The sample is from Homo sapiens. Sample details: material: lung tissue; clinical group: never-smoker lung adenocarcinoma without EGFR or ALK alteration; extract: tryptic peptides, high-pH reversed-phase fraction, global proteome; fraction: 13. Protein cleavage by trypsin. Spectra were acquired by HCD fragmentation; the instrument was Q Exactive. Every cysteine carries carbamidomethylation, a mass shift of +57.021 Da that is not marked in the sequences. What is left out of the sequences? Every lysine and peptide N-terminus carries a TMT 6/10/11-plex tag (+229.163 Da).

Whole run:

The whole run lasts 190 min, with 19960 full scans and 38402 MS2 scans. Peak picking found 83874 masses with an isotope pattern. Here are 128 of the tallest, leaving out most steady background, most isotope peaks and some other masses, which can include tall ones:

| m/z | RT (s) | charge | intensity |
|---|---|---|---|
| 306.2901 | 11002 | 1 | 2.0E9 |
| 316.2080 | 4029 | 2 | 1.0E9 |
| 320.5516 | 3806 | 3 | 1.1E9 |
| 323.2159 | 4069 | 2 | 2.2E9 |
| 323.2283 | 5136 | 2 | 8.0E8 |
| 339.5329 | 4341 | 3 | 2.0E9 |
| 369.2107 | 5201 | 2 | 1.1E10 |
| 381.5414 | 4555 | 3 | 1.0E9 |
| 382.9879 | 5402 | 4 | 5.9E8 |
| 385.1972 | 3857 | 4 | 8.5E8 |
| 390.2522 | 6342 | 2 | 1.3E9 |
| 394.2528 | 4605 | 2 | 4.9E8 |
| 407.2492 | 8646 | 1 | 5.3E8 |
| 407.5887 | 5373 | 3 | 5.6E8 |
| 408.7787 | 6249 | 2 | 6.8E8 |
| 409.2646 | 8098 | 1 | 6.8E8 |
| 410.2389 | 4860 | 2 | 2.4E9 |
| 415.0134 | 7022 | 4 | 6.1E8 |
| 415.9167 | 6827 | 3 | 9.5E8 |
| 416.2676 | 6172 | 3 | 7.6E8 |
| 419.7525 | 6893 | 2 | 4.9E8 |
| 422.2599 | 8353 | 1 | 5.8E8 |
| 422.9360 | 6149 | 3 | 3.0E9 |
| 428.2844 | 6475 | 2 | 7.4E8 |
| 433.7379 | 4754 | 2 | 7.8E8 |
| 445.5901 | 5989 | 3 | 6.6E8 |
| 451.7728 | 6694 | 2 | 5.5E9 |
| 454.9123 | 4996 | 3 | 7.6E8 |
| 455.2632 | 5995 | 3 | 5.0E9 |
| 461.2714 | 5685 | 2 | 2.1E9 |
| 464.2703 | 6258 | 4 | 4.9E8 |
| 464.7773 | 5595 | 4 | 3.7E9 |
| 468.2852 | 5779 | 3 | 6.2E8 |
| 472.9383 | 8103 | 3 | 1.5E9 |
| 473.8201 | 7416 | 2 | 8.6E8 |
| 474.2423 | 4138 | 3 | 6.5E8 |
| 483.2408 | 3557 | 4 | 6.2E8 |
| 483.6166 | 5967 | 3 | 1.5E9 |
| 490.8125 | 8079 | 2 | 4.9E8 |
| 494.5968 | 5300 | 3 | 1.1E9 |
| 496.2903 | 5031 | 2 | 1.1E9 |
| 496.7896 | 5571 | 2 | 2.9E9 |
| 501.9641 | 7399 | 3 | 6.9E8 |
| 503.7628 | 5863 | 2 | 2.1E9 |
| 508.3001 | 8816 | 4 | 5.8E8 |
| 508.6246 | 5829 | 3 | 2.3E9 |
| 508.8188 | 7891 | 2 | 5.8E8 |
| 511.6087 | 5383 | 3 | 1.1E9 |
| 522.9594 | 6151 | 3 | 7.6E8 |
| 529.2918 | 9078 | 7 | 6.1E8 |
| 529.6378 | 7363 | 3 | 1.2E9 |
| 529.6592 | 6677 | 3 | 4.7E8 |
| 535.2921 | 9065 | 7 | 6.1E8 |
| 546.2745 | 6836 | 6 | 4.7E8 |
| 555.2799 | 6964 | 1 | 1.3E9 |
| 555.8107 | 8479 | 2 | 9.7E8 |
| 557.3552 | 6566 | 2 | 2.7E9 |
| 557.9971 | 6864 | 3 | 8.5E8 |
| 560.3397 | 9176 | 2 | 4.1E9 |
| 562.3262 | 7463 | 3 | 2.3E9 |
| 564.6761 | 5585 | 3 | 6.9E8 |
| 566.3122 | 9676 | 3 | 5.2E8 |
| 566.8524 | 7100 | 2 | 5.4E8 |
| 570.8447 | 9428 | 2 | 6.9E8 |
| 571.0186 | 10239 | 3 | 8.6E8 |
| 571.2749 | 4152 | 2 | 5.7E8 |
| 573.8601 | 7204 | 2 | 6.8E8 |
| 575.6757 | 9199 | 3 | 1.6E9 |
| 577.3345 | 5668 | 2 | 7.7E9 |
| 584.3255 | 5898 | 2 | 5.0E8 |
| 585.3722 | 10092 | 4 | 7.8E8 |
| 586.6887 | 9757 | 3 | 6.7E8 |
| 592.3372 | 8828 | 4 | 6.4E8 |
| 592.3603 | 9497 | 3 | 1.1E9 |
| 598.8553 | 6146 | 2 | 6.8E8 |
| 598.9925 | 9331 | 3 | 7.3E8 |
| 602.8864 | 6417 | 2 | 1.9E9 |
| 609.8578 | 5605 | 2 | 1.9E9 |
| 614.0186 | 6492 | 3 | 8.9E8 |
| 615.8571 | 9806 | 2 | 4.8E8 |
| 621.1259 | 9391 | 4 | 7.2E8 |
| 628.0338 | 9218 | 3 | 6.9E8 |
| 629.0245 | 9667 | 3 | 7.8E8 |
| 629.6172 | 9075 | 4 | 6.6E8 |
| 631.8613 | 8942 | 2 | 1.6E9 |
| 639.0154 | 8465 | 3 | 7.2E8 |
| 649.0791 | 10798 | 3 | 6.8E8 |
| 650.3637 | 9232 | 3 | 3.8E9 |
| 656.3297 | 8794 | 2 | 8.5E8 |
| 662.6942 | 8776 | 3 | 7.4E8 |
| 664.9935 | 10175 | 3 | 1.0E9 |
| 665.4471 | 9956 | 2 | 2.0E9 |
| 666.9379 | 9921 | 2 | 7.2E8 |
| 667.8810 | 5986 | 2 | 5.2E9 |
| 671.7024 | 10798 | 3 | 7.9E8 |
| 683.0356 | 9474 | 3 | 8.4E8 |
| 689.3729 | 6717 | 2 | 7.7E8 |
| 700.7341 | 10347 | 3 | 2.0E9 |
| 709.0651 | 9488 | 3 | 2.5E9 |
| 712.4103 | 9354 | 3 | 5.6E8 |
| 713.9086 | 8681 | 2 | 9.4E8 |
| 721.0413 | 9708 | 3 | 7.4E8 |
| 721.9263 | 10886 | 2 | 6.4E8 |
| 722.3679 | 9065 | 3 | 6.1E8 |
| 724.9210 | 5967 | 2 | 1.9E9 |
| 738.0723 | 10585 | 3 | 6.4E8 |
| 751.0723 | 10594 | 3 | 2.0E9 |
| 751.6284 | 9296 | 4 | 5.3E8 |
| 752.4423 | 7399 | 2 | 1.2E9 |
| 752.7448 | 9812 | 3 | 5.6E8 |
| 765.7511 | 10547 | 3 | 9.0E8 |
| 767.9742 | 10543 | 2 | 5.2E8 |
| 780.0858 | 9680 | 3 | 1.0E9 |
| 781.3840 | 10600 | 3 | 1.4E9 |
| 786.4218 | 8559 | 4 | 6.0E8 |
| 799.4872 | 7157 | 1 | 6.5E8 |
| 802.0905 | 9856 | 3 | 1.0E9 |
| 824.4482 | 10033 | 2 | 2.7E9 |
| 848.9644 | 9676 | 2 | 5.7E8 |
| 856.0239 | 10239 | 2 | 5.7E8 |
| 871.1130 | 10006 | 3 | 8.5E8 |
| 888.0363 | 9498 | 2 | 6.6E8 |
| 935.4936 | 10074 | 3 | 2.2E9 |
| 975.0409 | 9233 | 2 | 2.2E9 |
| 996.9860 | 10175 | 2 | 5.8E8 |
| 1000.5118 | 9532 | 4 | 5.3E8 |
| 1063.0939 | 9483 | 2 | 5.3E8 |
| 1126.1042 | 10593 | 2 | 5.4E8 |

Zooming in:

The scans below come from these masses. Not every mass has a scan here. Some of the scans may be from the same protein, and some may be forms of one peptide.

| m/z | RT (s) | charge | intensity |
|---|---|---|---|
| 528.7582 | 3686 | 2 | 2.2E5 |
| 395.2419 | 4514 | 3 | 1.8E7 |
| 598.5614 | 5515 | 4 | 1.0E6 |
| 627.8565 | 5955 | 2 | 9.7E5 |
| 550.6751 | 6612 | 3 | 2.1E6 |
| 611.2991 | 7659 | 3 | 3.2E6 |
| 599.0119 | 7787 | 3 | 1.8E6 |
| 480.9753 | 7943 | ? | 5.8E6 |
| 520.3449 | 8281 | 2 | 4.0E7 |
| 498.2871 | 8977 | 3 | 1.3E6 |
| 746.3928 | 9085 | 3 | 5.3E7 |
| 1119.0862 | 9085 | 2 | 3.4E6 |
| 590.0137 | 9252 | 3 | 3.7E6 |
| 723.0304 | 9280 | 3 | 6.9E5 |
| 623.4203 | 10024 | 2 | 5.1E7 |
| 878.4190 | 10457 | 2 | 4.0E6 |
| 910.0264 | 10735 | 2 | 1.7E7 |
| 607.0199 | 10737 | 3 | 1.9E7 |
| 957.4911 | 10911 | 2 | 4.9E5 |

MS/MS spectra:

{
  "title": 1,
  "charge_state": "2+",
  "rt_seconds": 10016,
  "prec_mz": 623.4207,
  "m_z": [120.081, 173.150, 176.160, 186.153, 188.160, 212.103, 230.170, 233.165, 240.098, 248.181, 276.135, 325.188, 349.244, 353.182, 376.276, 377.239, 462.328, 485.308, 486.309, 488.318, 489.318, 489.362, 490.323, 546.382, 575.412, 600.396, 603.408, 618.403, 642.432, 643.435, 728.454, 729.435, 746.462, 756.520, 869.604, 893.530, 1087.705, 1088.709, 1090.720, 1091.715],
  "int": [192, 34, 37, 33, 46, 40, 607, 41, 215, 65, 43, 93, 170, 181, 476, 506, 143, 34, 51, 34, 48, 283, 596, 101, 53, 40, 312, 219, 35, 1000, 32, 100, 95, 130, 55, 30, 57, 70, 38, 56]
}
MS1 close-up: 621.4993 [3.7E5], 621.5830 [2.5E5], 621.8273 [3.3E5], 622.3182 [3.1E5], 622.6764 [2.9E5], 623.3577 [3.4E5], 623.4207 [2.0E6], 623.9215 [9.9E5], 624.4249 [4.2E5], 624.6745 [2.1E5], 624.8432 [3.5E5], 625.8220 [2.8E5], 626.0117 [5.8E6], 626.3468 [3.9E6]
Peak assignments:
- y(1) +K, 376.276
- y(2) +L, 489.362
- y(3) +G, 546.382
- y(4) +P, 643.435
- y(5) +I, 756.520
- y(6) +I, 869.604
- b(1) +F, 377.239
- b(2) +I, 490.323
- b(3) +I, 603.408
- a(1), 349.244
- a(2), 462.328
- a(3), 575.412
- imm. F, 120.081
- whole tag, 230.170
Candidates:
  FIIPGLK, 0.99
From: Apolipoprotein B-100 (APOB, P04114)

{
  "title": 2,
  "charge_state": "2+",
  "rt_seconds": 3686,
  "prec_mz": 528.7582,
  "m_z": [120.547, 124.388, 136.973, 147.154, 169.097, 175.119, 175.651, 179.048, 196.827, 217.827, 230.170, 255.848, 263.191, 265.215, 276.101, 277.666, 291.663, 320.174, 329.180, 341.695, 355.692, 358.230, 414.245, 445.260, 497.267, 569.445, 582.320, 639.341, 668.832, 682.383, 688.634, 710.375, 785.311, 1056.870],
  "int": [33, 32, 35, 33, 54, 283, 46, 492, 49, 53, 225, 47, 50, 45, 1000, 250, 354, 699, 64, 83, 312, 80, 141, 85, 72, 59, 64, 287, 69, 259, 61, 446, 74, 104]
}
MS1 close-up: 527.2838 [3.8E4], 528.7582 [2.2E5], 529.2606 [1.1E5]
Peak assignments:
- y(1) +C, 179.048
- y(2) +P, 276.101
- b(1) +Q, 358.230
- b(2) +S, 445.260
- b(3) +H, 582.320
- b(4) +G, 639.341
- b(4)^2, 320.174
- b(5) +A, 710.375
- b(5)^2, 355.692
- a(5), 682.383
- int. AP, 169.097
- whole tag, 230.170
Candidates:
  QSHGAAPC, 0.99
From: Protein S100-A7A (S100A7A, Q86SG5) (or a close relative)

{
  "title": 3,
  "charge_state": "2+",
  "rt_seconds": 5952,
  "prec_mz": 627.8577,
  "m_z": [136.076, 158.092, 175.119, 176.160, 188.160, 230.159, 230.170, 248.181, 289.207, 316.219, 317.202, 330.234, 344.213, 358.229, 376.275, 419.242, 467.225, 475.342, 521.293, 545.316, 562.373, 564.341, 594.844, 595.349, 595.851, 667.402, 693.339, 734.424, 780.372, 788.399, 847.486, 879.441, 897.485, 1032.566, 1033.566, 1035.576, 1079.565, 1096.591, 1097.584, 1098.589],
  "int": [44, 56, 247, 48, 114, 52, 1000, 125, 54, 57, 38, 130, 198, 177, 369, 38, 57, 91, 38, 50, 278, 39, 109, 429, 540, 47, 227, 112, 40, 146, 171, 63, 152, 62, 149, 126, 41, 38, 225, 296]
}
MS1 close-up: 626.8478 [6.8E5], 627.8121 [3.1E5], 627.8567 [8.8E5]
Peak assignments: -
Candidates: no reliable match

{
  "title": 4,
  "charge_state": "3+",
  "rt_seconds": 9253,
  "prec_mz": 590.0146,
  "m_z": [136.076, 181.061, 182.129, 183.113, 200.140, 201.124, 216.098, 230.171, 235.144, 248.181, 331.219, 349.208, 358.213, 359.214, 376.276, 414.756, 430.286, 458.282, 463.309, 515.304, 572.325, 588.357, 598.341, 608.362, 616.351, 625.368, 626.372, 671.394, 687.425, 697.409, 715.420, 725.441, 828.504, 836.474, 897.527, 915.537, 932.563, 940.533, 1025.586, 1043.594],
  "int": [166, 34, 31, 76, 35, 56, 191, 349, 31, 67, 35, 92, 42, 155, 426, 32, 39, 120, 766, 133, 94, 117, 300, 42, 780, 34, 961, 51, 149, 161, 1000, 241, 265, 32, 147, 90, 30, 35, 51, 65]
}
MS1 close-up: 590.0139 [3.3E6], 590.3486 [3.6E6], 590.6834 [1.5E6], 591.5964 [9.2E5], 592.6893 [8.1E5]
Peak assignments:
- y(1) +K, 376.276
- y(2) +S, 463.309
- y(3) +Y, 626.372
- y(4) +V, 725.441
- y(6) +SQ, 940.533
- b(1) +E, 359.214
- b(2) +V, 458.282
- b(3) +G, 515.304
- b(4) +T, 616.351
- b(5) +V, 715.420
- b(6) +L, 828.504
- b(7) +S, 915.537
- b(8) +Q, 1043.594
- y(3)-H2O, 608.362
- y(5)-NH3, 836.474
- b(4)-H2O, 598.341
- b(5)-H2O, 697.409
- b(7)-H2O, 897.527
- b(8)-H2O, 1025.586
- a(1), 331.219
- a(2), 430.286
- a(4), 588.357
- a(5), 687.425
- int. TV-H2O, 183.113
- int. TV, 201.124
- int. SQ, 216.098
- imm. Y, 136.076
- whole tag, 230.171
Candidates:
  EVGTVLSQVYSK, 0.99
From: Apolipoprotein B-100 (APOB, P04114)

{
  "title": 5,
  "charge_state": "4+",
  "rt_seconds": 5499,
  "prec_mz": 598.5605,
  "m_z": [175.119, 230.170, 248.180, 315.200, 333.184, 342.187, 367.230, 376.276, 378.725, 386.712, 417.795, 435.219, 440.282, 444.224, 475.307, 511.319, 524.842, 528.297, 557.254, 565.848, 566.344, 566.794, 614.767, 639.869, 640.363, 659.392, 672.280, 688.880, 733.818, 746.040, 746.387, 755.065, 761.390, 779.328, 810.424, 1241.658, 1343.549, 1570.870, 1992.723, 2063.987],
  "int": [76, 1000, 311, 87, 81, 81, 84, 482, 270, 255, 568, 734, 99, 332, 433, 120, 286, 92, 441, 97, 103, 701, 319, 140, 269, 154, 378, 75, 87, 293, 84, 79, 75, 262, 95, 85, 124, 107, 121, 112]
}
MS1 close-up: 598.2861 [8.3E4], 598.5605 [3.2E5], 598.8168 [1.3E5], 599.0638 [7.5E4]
Peak assignments: -
Candidates: no confident match

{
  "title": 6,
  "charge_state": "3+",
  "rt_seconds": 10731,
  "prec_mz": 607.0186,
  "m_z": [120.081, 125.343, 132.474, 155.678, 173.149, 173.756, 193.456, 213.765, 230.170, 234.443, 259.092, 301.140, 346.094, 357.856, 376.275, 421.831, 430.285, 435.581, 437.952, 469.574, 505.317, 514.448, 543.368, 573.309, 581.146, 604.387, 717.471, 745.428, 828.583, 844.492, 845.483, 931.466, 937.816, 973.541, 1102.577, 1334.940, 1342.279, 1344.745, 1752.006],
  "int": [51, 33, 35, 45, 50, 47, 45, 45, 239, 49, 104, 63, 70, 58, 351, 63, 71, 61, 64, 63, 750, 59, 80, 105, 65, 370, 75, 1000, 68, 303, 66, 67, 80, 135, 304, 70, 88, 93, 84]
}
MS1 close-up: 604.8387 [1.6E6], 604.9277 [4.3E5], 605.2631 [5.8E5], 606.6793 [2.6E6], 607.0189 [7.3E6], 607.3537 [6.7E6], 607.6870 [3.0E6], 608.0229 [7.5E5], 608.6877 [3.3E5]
Peak assignments:
- y(1) +K, 376.275
- y(2) +E, 505.317
- y(3) +V, 604.387
- y(4) +L, 717.471
- b(2) +SL, 430.285
- b(3) +L, 543.368
- b(5) +SD, 745.428
- b(6) +V, 844.492
- b(7) +E, 973.541
- b(8) +E, 1102.577
- int. EE, 259.092
- whole tag, 230.170
Candidates:
  SLLSDVEELVEK, 0.99
From: Laminin subunit alpha-4 (LAMA4, Q16363)

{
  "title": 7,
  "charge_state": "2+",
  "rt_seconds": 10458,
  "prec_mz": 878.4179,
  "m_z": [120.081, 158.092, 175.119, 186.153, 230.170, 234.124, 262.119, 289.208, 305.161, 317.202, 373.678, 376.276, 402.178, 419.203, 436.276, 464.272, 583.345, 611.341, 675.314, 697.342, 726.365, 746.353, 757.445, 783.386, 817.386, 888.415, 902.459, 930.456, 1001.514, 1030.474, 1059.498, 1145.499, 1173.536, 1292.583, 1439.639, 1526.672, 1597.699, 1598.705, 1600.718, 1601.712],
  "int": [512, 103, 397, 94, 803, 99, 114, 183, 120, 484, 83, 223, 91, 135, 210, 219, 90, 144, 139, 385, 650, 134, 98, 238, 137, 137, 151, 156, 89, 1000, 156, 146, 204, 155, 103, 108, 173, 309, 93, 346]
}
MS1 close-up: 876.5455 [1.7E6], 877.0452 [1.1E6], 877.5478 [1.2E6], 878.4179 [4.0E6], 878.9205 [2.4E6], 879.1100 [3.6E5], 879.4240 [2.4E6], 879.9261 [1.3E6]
Peak assignments:
- y(1) +R, 175.119
- y(6), 697.342
- y(9) +GFE, 1030.474
- y(10) +D, 1145.499
- y(12) +FF, 1439.639
- b(1) +S, 317.202
- b(2) +F, 464.272
- b(3) +F, 611.341
- b(4) +D, 726.365
- b(5) +G, 783.386
- b(6) +F, 930.456
- b(7) +E, 1059.498
- b(9) +GG, 1173.536
- y(1)-NH3, 158.092
- y(2)-NH3, 305.161
- y(3)-NH3, 419.203
- a(1), 289.208
- a(2), 436.276
- a(3), 583.345
- a(6), 902.459
- int. FN-CO, 234.124
- int. FN, 262.119
- imm. F, 120.081
- whole tag, 230.170
Candidates:
  SFFDGFEGGFNFR, 0.99
From: Laminin subunit alpha-4 (LAMA4, Q16363)

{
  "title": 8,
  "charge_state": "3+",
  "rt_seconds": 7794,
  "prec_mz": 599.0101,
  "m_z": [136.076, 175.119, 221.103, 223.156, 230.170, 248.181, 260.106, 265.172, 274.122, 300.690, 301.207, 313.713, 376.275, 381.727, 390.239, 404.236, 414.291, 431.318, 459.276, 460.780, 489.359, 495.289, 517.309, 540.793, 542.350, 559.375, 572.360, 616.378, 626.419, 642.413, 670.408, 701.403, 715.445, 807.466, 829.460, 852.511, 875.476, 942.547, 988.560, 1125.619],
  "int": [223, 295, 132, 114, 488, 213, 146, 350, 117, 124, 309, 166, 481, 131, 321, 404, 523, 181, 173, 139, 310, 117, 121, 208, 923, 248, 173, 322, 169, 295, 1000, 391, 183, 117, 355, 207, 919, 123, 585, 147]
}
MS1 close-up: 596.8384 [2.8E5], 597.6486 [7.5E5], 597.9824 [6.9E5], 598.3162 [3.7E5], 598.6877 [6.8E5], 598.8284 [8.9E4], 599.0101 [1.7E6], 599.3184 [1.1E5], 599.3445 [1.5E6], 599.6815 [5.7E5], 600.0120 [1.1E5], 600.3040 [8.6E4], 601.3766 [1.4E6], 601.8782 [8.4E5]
Peak assignments:
- y(1) +R, 175.119
- y(4) +QLT, 517.309
- y(5) +V, 616.378
- y(6) +V, 715.445
- y(7) +C, 875.476
- y(8) +L, 988.560
- y(9) +H, 1125.619
- b(1) +A, 301.207
- b(2) +L, 414.291
- b(3) +Q, 542.350
- b(4) +Q, 670.408
- b(5) +H, 807.466
- b(5)^2, 404.236
- b(6)^2 +L, 460.780
- b(7)^2 +C, 540.793
- a(4), 642.413
- int. CV, 260.106
- int. LC, 274.122
- whole tag, 230.170
Candidates:
  ALQQHLCVVQLTR, 0.99
From: N-alpha-acetyltransferase 25, NatB auxiliary subunit (NAA25, Q14CX7)
Another precursor seems to contribute: TQLEQLPEHIK/3 at m/z 598.69, with y(1) 376.275, b(2) 459.276, y(2) 489.359, b(3) 572.360, y(3) 626.419, b(4) 701.403, b(5) 829.460, y(5) 852.511, b(6) 942.547

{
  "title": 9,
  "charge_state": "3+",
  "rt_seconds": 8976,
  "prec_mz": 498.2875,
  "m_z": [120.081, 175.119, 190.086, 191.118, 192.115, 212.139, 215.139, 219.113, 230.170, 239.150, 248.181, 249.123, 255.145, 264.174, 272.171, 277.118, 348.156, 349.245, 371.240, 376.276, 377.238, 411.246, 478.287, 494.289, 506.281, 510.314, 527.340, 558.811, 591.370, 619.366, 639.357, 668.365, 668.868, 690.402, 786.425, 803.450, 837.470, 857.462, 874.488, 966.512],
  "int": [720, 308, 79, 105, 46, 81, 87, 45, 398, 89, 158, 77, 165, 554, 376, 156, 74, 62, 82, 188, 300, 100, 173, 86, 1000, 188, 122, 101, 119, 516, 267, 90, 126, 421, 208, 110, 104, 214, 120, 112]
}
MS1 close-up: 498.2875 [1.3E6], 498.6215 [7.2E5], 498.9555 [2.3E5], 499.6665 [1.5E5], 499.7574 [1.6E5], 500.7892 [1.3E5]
Peak assignments:
- y(1) +R, 175.119
- y(2) +P, 272.171
- y(4) +VR, 527.340
- y(4)^2, 264.174
- y(6) +FE, 803.450
- y(7) +A, 874.488
- y(8)^2 +I, 494.289
- y(9)^2 +E, 558.811
- b(1) +F, 377.238
- b(2) +E, 506.281
- b(3) +I, 619.366
- b(4) +A, 690.402
- b(5) +F, 837.470
- b(6) +E, 966.512
- y(2)-NH3, 255.145
- y(3)-NH3, 411.246
- y(4)-NH3, 510.314
- y(5)-NH3, 639.357
- y(6)-NH3, 786.425
- y(7)-NH3, 857.462
- a(1), 349.245
- a(2), 478.287
- a(3), 591.370
- int. AF-CO, 191.118
- int. AF, 219.113
- int. FE-CO, 249.123
- int. FE, 277.118
- int. AFE, 348.156
- imm. F, 120.081
- whole tag, 230.170
Candidates:
  FEIAFEVRPR, 0.99
From: Laminin subunit alpha-4 (LAMA4, Q16363)

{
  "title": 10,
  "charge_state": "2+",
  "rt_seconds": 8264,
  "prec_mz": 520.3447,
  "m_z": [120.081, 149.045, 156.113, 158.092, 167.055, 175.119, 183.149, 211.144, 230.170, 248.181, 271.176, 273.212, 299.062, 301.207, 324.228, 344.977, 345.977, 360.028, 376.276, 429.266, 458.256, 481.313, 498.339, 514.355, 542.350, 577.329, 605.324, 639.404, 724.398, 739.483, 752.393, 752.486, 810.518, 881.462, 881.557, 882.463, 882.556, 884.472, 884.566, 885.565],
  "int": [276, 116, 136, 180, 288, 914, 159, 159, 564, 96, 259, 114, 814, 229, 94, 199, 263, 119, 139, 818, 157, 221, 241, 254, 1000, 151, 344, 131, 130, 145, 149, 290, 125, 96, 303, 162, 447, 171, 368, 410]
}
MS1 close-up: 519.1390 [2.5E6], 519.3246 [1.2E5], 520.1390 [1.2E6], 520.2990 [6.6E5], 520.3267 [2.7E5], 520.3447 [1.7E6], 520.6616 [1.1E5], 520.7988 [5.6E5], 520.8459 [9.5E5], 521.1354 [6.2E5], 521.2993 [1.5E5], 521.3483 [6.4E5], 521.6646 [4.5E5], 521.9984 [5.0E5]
Peak assignments:
- y(1) +R, 175.119
- y(4) +PIL, 498.339
- y(6) +QI, 739.483
- b(1) +A, 301.207
- b(2) +Q, 429.266
- b(3) +I, 542.350
- b(4) +P, 639.404
- b(5) +I, 752.486
- y(1)-NH3, 158.092
- y(2)-NH3, 271.176
- y(4)-NH3, 481.313
- a(1), 273.212
- a(3), 514.355
- int. IP-CO, 183.149
- int. IP, 211.144
- int. IPI, 324.228
- whole tag, 230.170
Candidates:
  AQIPILR, 0.95
From: Apolipoprotein B-100 (APOB, P04114)

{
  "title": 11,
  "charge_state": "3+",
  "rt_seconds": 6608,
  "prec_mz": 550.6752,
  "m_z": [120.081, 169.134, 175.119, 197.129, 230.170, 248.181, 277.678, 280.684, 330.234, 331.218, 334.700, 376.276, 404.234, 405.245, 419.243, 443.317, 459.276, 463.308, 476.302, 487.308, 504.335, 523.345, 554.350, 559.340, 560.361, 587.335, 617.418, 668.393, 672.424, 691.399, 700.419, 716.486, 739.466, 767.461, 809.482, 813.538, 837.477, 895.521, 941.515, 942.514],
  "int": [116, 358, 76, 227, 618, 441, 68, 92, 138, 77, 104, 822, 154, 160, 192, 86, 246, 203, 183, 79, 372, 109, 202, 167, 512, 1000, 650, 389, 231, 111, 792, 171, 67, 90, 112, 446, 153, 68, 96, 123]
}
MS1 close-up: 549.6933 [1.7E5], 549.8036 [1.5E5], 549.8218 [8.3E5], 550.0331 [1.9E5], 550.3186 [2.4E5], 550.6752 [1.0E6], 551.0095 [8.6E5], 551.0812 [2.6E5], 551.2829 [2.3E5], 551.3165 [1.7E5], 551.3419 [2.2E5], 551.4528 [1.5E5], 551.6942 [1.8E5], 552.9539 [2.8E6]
Peak assignments:
- y(1) +K, 376.276
- y(2) +Q, 504.335
- y(3) +L, 617.418
- y(4) +V, 716.486
- y(5) +P, 813.538
- b(1) +T, 331.218
- b(2) +Q, 459.276
- b(3) +Q, 587.335
- b(4) +L, 700.419
- b(5) +H, 837.477
- b(5)^2, 419.243
- y(2)-NH3, 487.308
- a(3), 559.340
- a(4), 672.424
- a(5), 809.482
- int. PV-CO, 169.134
- int. PV, 197.129
- whole tag, 230.170
Candidates:
  TQQLHPVLQK, 0.99
From: Nuclear speckle splicing regulatory protein 1 (NSRP1, Q9H0G5)

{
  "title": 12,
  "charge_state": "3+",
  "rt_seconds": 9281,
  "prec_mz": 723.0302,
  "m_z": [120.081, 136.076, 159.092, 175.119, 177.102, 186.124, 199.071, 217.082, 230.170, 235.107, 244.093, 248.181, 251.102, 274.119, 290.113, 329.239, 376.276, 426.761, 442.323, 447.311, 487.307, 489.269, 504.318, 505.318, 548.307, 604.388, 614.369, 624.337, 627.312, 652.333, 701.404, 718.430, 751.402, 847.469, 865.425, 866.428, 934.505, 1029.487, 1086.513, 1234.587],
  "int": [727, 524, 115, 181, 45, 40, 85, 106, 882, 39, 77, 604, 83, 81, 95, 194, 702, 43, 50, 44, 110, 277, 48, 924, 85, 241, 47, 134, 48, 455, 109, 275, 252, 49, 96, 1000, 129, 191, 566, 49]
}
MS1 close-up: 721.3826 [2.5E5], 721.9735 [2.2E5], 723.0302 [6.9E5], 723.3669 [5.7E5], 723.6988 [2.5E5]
Peak assignments:
- y(1) +K, 376.276
- y(2) +E, 505.318
- y(3) +V, 604.388
- y(4) +N, 718.430
- y(5) +E, 847.469
- y(6) +S, 934.505
- b(1) +V, 329.239
- b(2) +C, 489.269
- b(3) +Y, 652.333
- b(4) +V, 751.402
- b(5) +D, 866.428
- b(6) +Y, 1029.487
- b(7) +G, 1086.513
- y(2)-H2O, 487.307
- y(4)-NH3, 701.404
- a(3), 624.337
- int. SE-H2O, 199.071
- int. SE, 217.082
- int. FS, 235.107
- int. EN, 244.093
- imm. F, 120.081
- imm. Y, 136.076
- whole tag, 230.170
Candidates:
  VCYVDYGFSENVEK, 0.99
From: Tudor domain-containing protein 7 (TDRD7, Q8NHU6)

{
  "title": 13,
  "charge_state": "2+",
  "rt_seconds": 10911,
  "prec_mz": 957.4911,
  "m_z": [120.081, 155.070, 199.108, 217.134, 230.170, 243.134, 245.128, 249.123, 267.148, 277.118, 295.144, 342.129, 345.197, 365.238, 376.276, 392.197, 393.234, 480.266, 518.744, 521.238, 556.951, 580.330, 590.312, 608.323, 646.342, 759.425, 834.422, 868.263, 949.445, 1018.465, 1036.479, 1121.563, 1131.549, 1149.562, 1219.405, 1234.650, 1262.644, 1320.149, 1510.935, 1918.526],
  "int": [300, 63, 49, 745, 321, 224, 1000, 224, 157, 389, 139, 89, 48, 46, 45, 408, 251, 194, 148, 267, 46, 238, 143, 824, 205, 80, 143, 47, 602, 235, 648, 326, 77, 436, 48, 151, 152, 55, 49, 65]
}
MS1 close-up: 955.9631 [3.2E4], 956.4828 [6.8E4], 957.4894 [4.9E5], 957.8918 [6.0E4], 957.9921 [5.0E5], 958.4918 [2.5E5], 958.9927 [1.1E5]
Peak assignments:
- b(1) +Y, 393.234
- b(2) +S, 480.266
- b(3) +Q, 608.323
- b(5) +PE, 834.422
- b(6) +D, 949.445
- b(7) +S, 1036.479
- b(8) +L, 1149.562
- b(9) +I, 1262.644
- y(2)-H2O, 243.134
- b(3)-H2O, 590.312
- b(7)-H2O, 1018.465
- b(8)-H2O, 1131.549
- a(1), 365.238
- a(3), 580.330
- a(8), 1121.563
- a(9), 1234.650
- int. PF-CO, 217.134
- int. PF, 245.128
- int. FE-CO, 249.123
- int. FF-CO, 267.148
- int. FE, 277.118
- int. FF, 295.144
- int. PED, 342.129
- int. PFF, 392.197
- int. PFFE, 521.238
- imm. F, 120.081
- whole tag, 230.170
Candidates:
  YSQPEDSLIPFFEI, 0.99
From: Apolipoprotein B-100 (APOB, P04114)

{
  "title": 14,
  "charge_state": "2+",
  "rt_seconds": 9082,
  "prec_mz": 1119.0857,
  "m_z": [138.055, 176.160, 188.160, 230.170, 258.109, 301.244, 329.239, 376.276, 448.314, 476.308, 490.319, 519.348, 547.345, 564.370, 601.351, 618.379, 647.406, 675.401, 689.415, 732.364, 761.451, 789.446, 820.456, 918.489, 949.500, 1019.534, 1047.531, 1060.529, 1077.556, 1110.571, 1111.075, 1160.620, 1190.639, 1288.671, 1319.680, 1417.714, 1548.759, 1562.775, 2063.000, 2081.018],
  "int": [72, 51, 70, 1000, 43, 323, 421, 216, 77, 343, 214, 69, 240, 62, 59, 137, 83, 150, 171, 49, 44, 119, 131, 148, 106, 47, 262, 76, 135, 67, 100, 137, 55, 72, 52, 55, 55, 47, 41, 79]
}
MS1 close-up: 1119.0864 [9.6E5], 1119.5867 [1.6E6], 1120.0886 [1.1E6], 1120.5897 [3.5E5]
Peak assignments:
- y(1) +K, 376.276
- y(2) +N, 490.319
- y(3) +Q, 618.379
- y(4) +A, 689.415
- y(5) +M, 820.456
- y(6) +E, 949.500
- y(7) +Q, 1077.556
- y(8) +I, 1190.639
- y(9) +E, 1319.680
- y(11) +NE, 1562.775
- b(1) +V, 329.239
- b(2) +F, 476.308
- b(3) +A, 547.345
- b(4) +Q, 675.401
- b(5) +N, 789.446
- b(6) +E, 918.489
- b(7) +E, 1047.531
- b(8) +I, 1160.620
- b(9) +Q, 1288.671
- b(10) +E, 1417.714
- b(11) +M, 1548.759
- y(3)-NH3, 601.351
- y(7)-NH3, 1060.529
- a(1), 301.244
- a(2), 448.314
- a(3), 519.348
- a(4), 647.406
- a(5), 761.451
- a(7), 1019.534
- prec-NH3^2, 1110.571
- int. QE, 258.109
- whole tag, 230.170
- prec-NH3^2 13C, 1111.075
Candidates:
  VFAQNEEIQEMAQNK, 0.99
From: Anterior gradient protein 3 (AGR3, Q8TD06)

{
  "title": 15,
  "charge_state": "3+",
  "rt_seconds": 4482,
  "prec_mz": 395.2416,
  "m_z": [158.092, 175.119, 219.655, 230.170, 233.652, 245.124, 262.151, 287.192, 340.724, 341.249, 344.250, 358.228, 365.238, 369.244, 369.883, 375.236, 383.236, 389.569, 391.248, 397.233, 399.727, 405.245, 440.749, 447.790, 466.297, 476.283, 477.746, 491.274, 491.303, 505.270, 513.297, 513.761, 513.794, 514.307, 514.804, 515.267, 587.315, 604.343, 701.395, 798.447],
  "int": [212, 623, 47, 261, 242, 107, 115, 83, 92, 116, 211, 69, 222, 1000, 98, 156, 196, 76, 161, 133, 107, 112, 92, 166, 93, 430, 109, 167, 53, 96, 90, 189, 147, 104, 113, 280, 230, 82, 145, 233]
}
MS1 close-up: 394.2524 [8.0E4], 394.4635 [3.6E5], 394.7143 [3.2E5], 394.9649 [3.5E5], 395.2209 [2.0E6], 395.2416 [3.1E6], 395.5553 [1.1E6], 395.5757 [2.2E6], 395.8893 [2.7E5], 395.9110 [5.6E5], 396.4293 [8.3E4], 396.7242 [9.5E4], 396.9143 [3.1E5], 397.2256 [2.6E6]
Peak assignments:
- y(1) +R, 175.119
- y(2) +S, 262.151
- y(3) +L, 375.236
- y(4) +T, 476.283
- y(5) +Q, 604.343
- y(6) +P, 701.395
- y(7) +P, 798.447
- y(7)^2, 399.727
- b(5)^2, 405.245
- y(1)-NH3, 158.092
- y(2)-NH3, 245.124
- y(5)-NH3, 587.315
- b(2)-NH3, 466.297
- b(2)-NH3^2, 233.652
- prec-NH3^3, 389.569
- whole tag, 230.170
Candidates:
  RPPQTLSR, 0.99
From: Anterior gradient protein 3 (AGR3, Q8TD06)

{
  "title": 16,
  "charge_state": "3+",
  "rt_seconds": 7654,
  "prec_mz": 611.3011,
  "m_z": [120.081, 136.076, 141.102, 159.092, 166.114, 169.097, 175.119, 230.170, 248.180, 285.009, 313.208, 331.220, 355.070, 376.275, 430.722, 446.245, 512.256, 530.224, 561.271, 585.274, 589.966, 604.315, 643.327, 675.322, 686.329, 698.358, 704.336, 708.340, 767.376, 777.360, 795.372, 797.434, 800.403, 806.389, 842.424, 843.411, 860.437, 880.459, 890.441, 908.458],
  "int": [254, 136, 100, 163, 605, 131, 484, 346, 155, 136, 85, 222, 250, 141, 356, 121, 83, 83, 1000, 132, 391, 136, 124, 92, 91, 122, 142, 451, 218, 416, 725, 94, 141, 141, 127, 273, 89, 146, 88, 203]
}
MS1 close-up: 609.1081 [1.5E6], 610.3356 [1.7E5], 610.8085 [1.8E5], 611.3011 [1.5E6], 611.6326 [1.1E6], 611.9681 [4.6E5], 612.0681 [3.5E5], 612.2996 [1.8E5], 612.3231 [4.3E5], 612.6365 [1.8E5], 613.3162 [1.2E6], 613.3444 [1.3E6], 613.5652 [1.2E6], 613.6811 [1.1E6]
Peak assignments:
- y(1) +R, 175.119
- y(2) +R, 331.220
- y(2)^2, 166.114
- b(2) +SE, 446.245
- b(3) +D, 561.271
- b(4) +F, 708.340
- b(5) +S, 795.372
- b(6) +L, 908.458
- y(2)-H2O, 313.208
- y(7)-CH4SO, 860.437
- b(5)-H2O, 777.360
- b(6)-H2O, 890.441
- a(5), 767.376
- a(6), 880.459
- prec-CH4SO^3, 589.966
- int. PA-CO, 141.102
- int. PA, 169.097
- imm. F, 120.081
- imm. Y, 136.076
- whole tag, 230.170
Candidates:
  SEDFSLPAYM(ox)DRR, 0.99
From: Cytochrome c oxidase subunit 4 isoform 1, mitochondrial (COX4I1, P13073)

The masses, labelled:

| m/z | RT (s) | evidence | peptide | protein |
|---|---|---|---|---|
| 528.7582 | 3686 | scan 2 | QSHGAAPC | S100A7A (or a close relative) |
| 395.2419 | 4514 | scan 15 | RPPQTLSR | AGR3 |
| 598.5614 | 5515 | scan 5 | unknown | - |
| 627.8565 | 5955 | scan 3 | unknown | - |
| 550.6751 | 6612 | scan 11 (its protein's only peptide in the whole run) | TQQLHPVLQK | NSRP1 (rests on one peptide) |
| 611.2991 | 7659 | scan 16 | SEDFSLPAYM(ox)DRR | COX4I1 |
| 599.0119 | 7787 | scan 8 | ALQQHLCVVQLTR | NAA25 |
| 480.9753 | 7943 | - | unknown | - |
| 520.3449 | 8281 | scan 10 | AQIPILR | APOB |
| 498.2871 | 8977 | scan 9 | FEIAFEVRPR | LAMA4 |
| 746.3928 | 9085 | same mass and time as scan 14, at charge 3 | VFAQNEEIQEMAQNK | AGR3 |
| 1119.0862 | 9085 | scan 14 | VFAQNEEIQEMAQNK | AGR3 |
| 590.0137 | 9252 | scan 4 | EVGTVLSQVYSK | APOB |
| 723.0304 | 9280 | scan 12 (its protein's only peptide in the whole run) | VCYVDYGFSENVEK | TDRD7 (rests on one peptide) |
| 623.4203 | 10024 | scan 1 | FIIPGLK | APOB |
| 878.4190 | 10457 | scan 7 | SFFDGFEGGFNFR | LAMA4 |
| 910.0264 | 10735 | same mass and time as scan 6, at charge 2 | SLLSDVEELVEK | LAMA4 |
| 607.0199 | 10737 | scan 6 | SLLSDVEELVEK | LAMA4 |
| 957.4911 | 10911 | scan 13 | YSQPEDSLIPFFEI | APOB |

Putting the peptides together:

- Scans 1, 4, 10 and 13: 4 peptides of Apolipoprotein B-100 (APOB, P04114). These scans cover residues 3431-3437, 3730-3736, 3800-3813 and 4223-4234 of its 4563 residues.
- Scans 6, 7 and 9: 3 peptides of Laminin subunit alpha-4 (LAMA4, Q16363). These scans cover residues 348-359, 1252-1264 and 1670-1679 of its 1823 residues.
- Scans 14 and 15: 2 peptides of Anterior gradient protein 3 (AGR3, Q8TD06). These scans cover residues 29-36 and 80-94 of its 166 residues.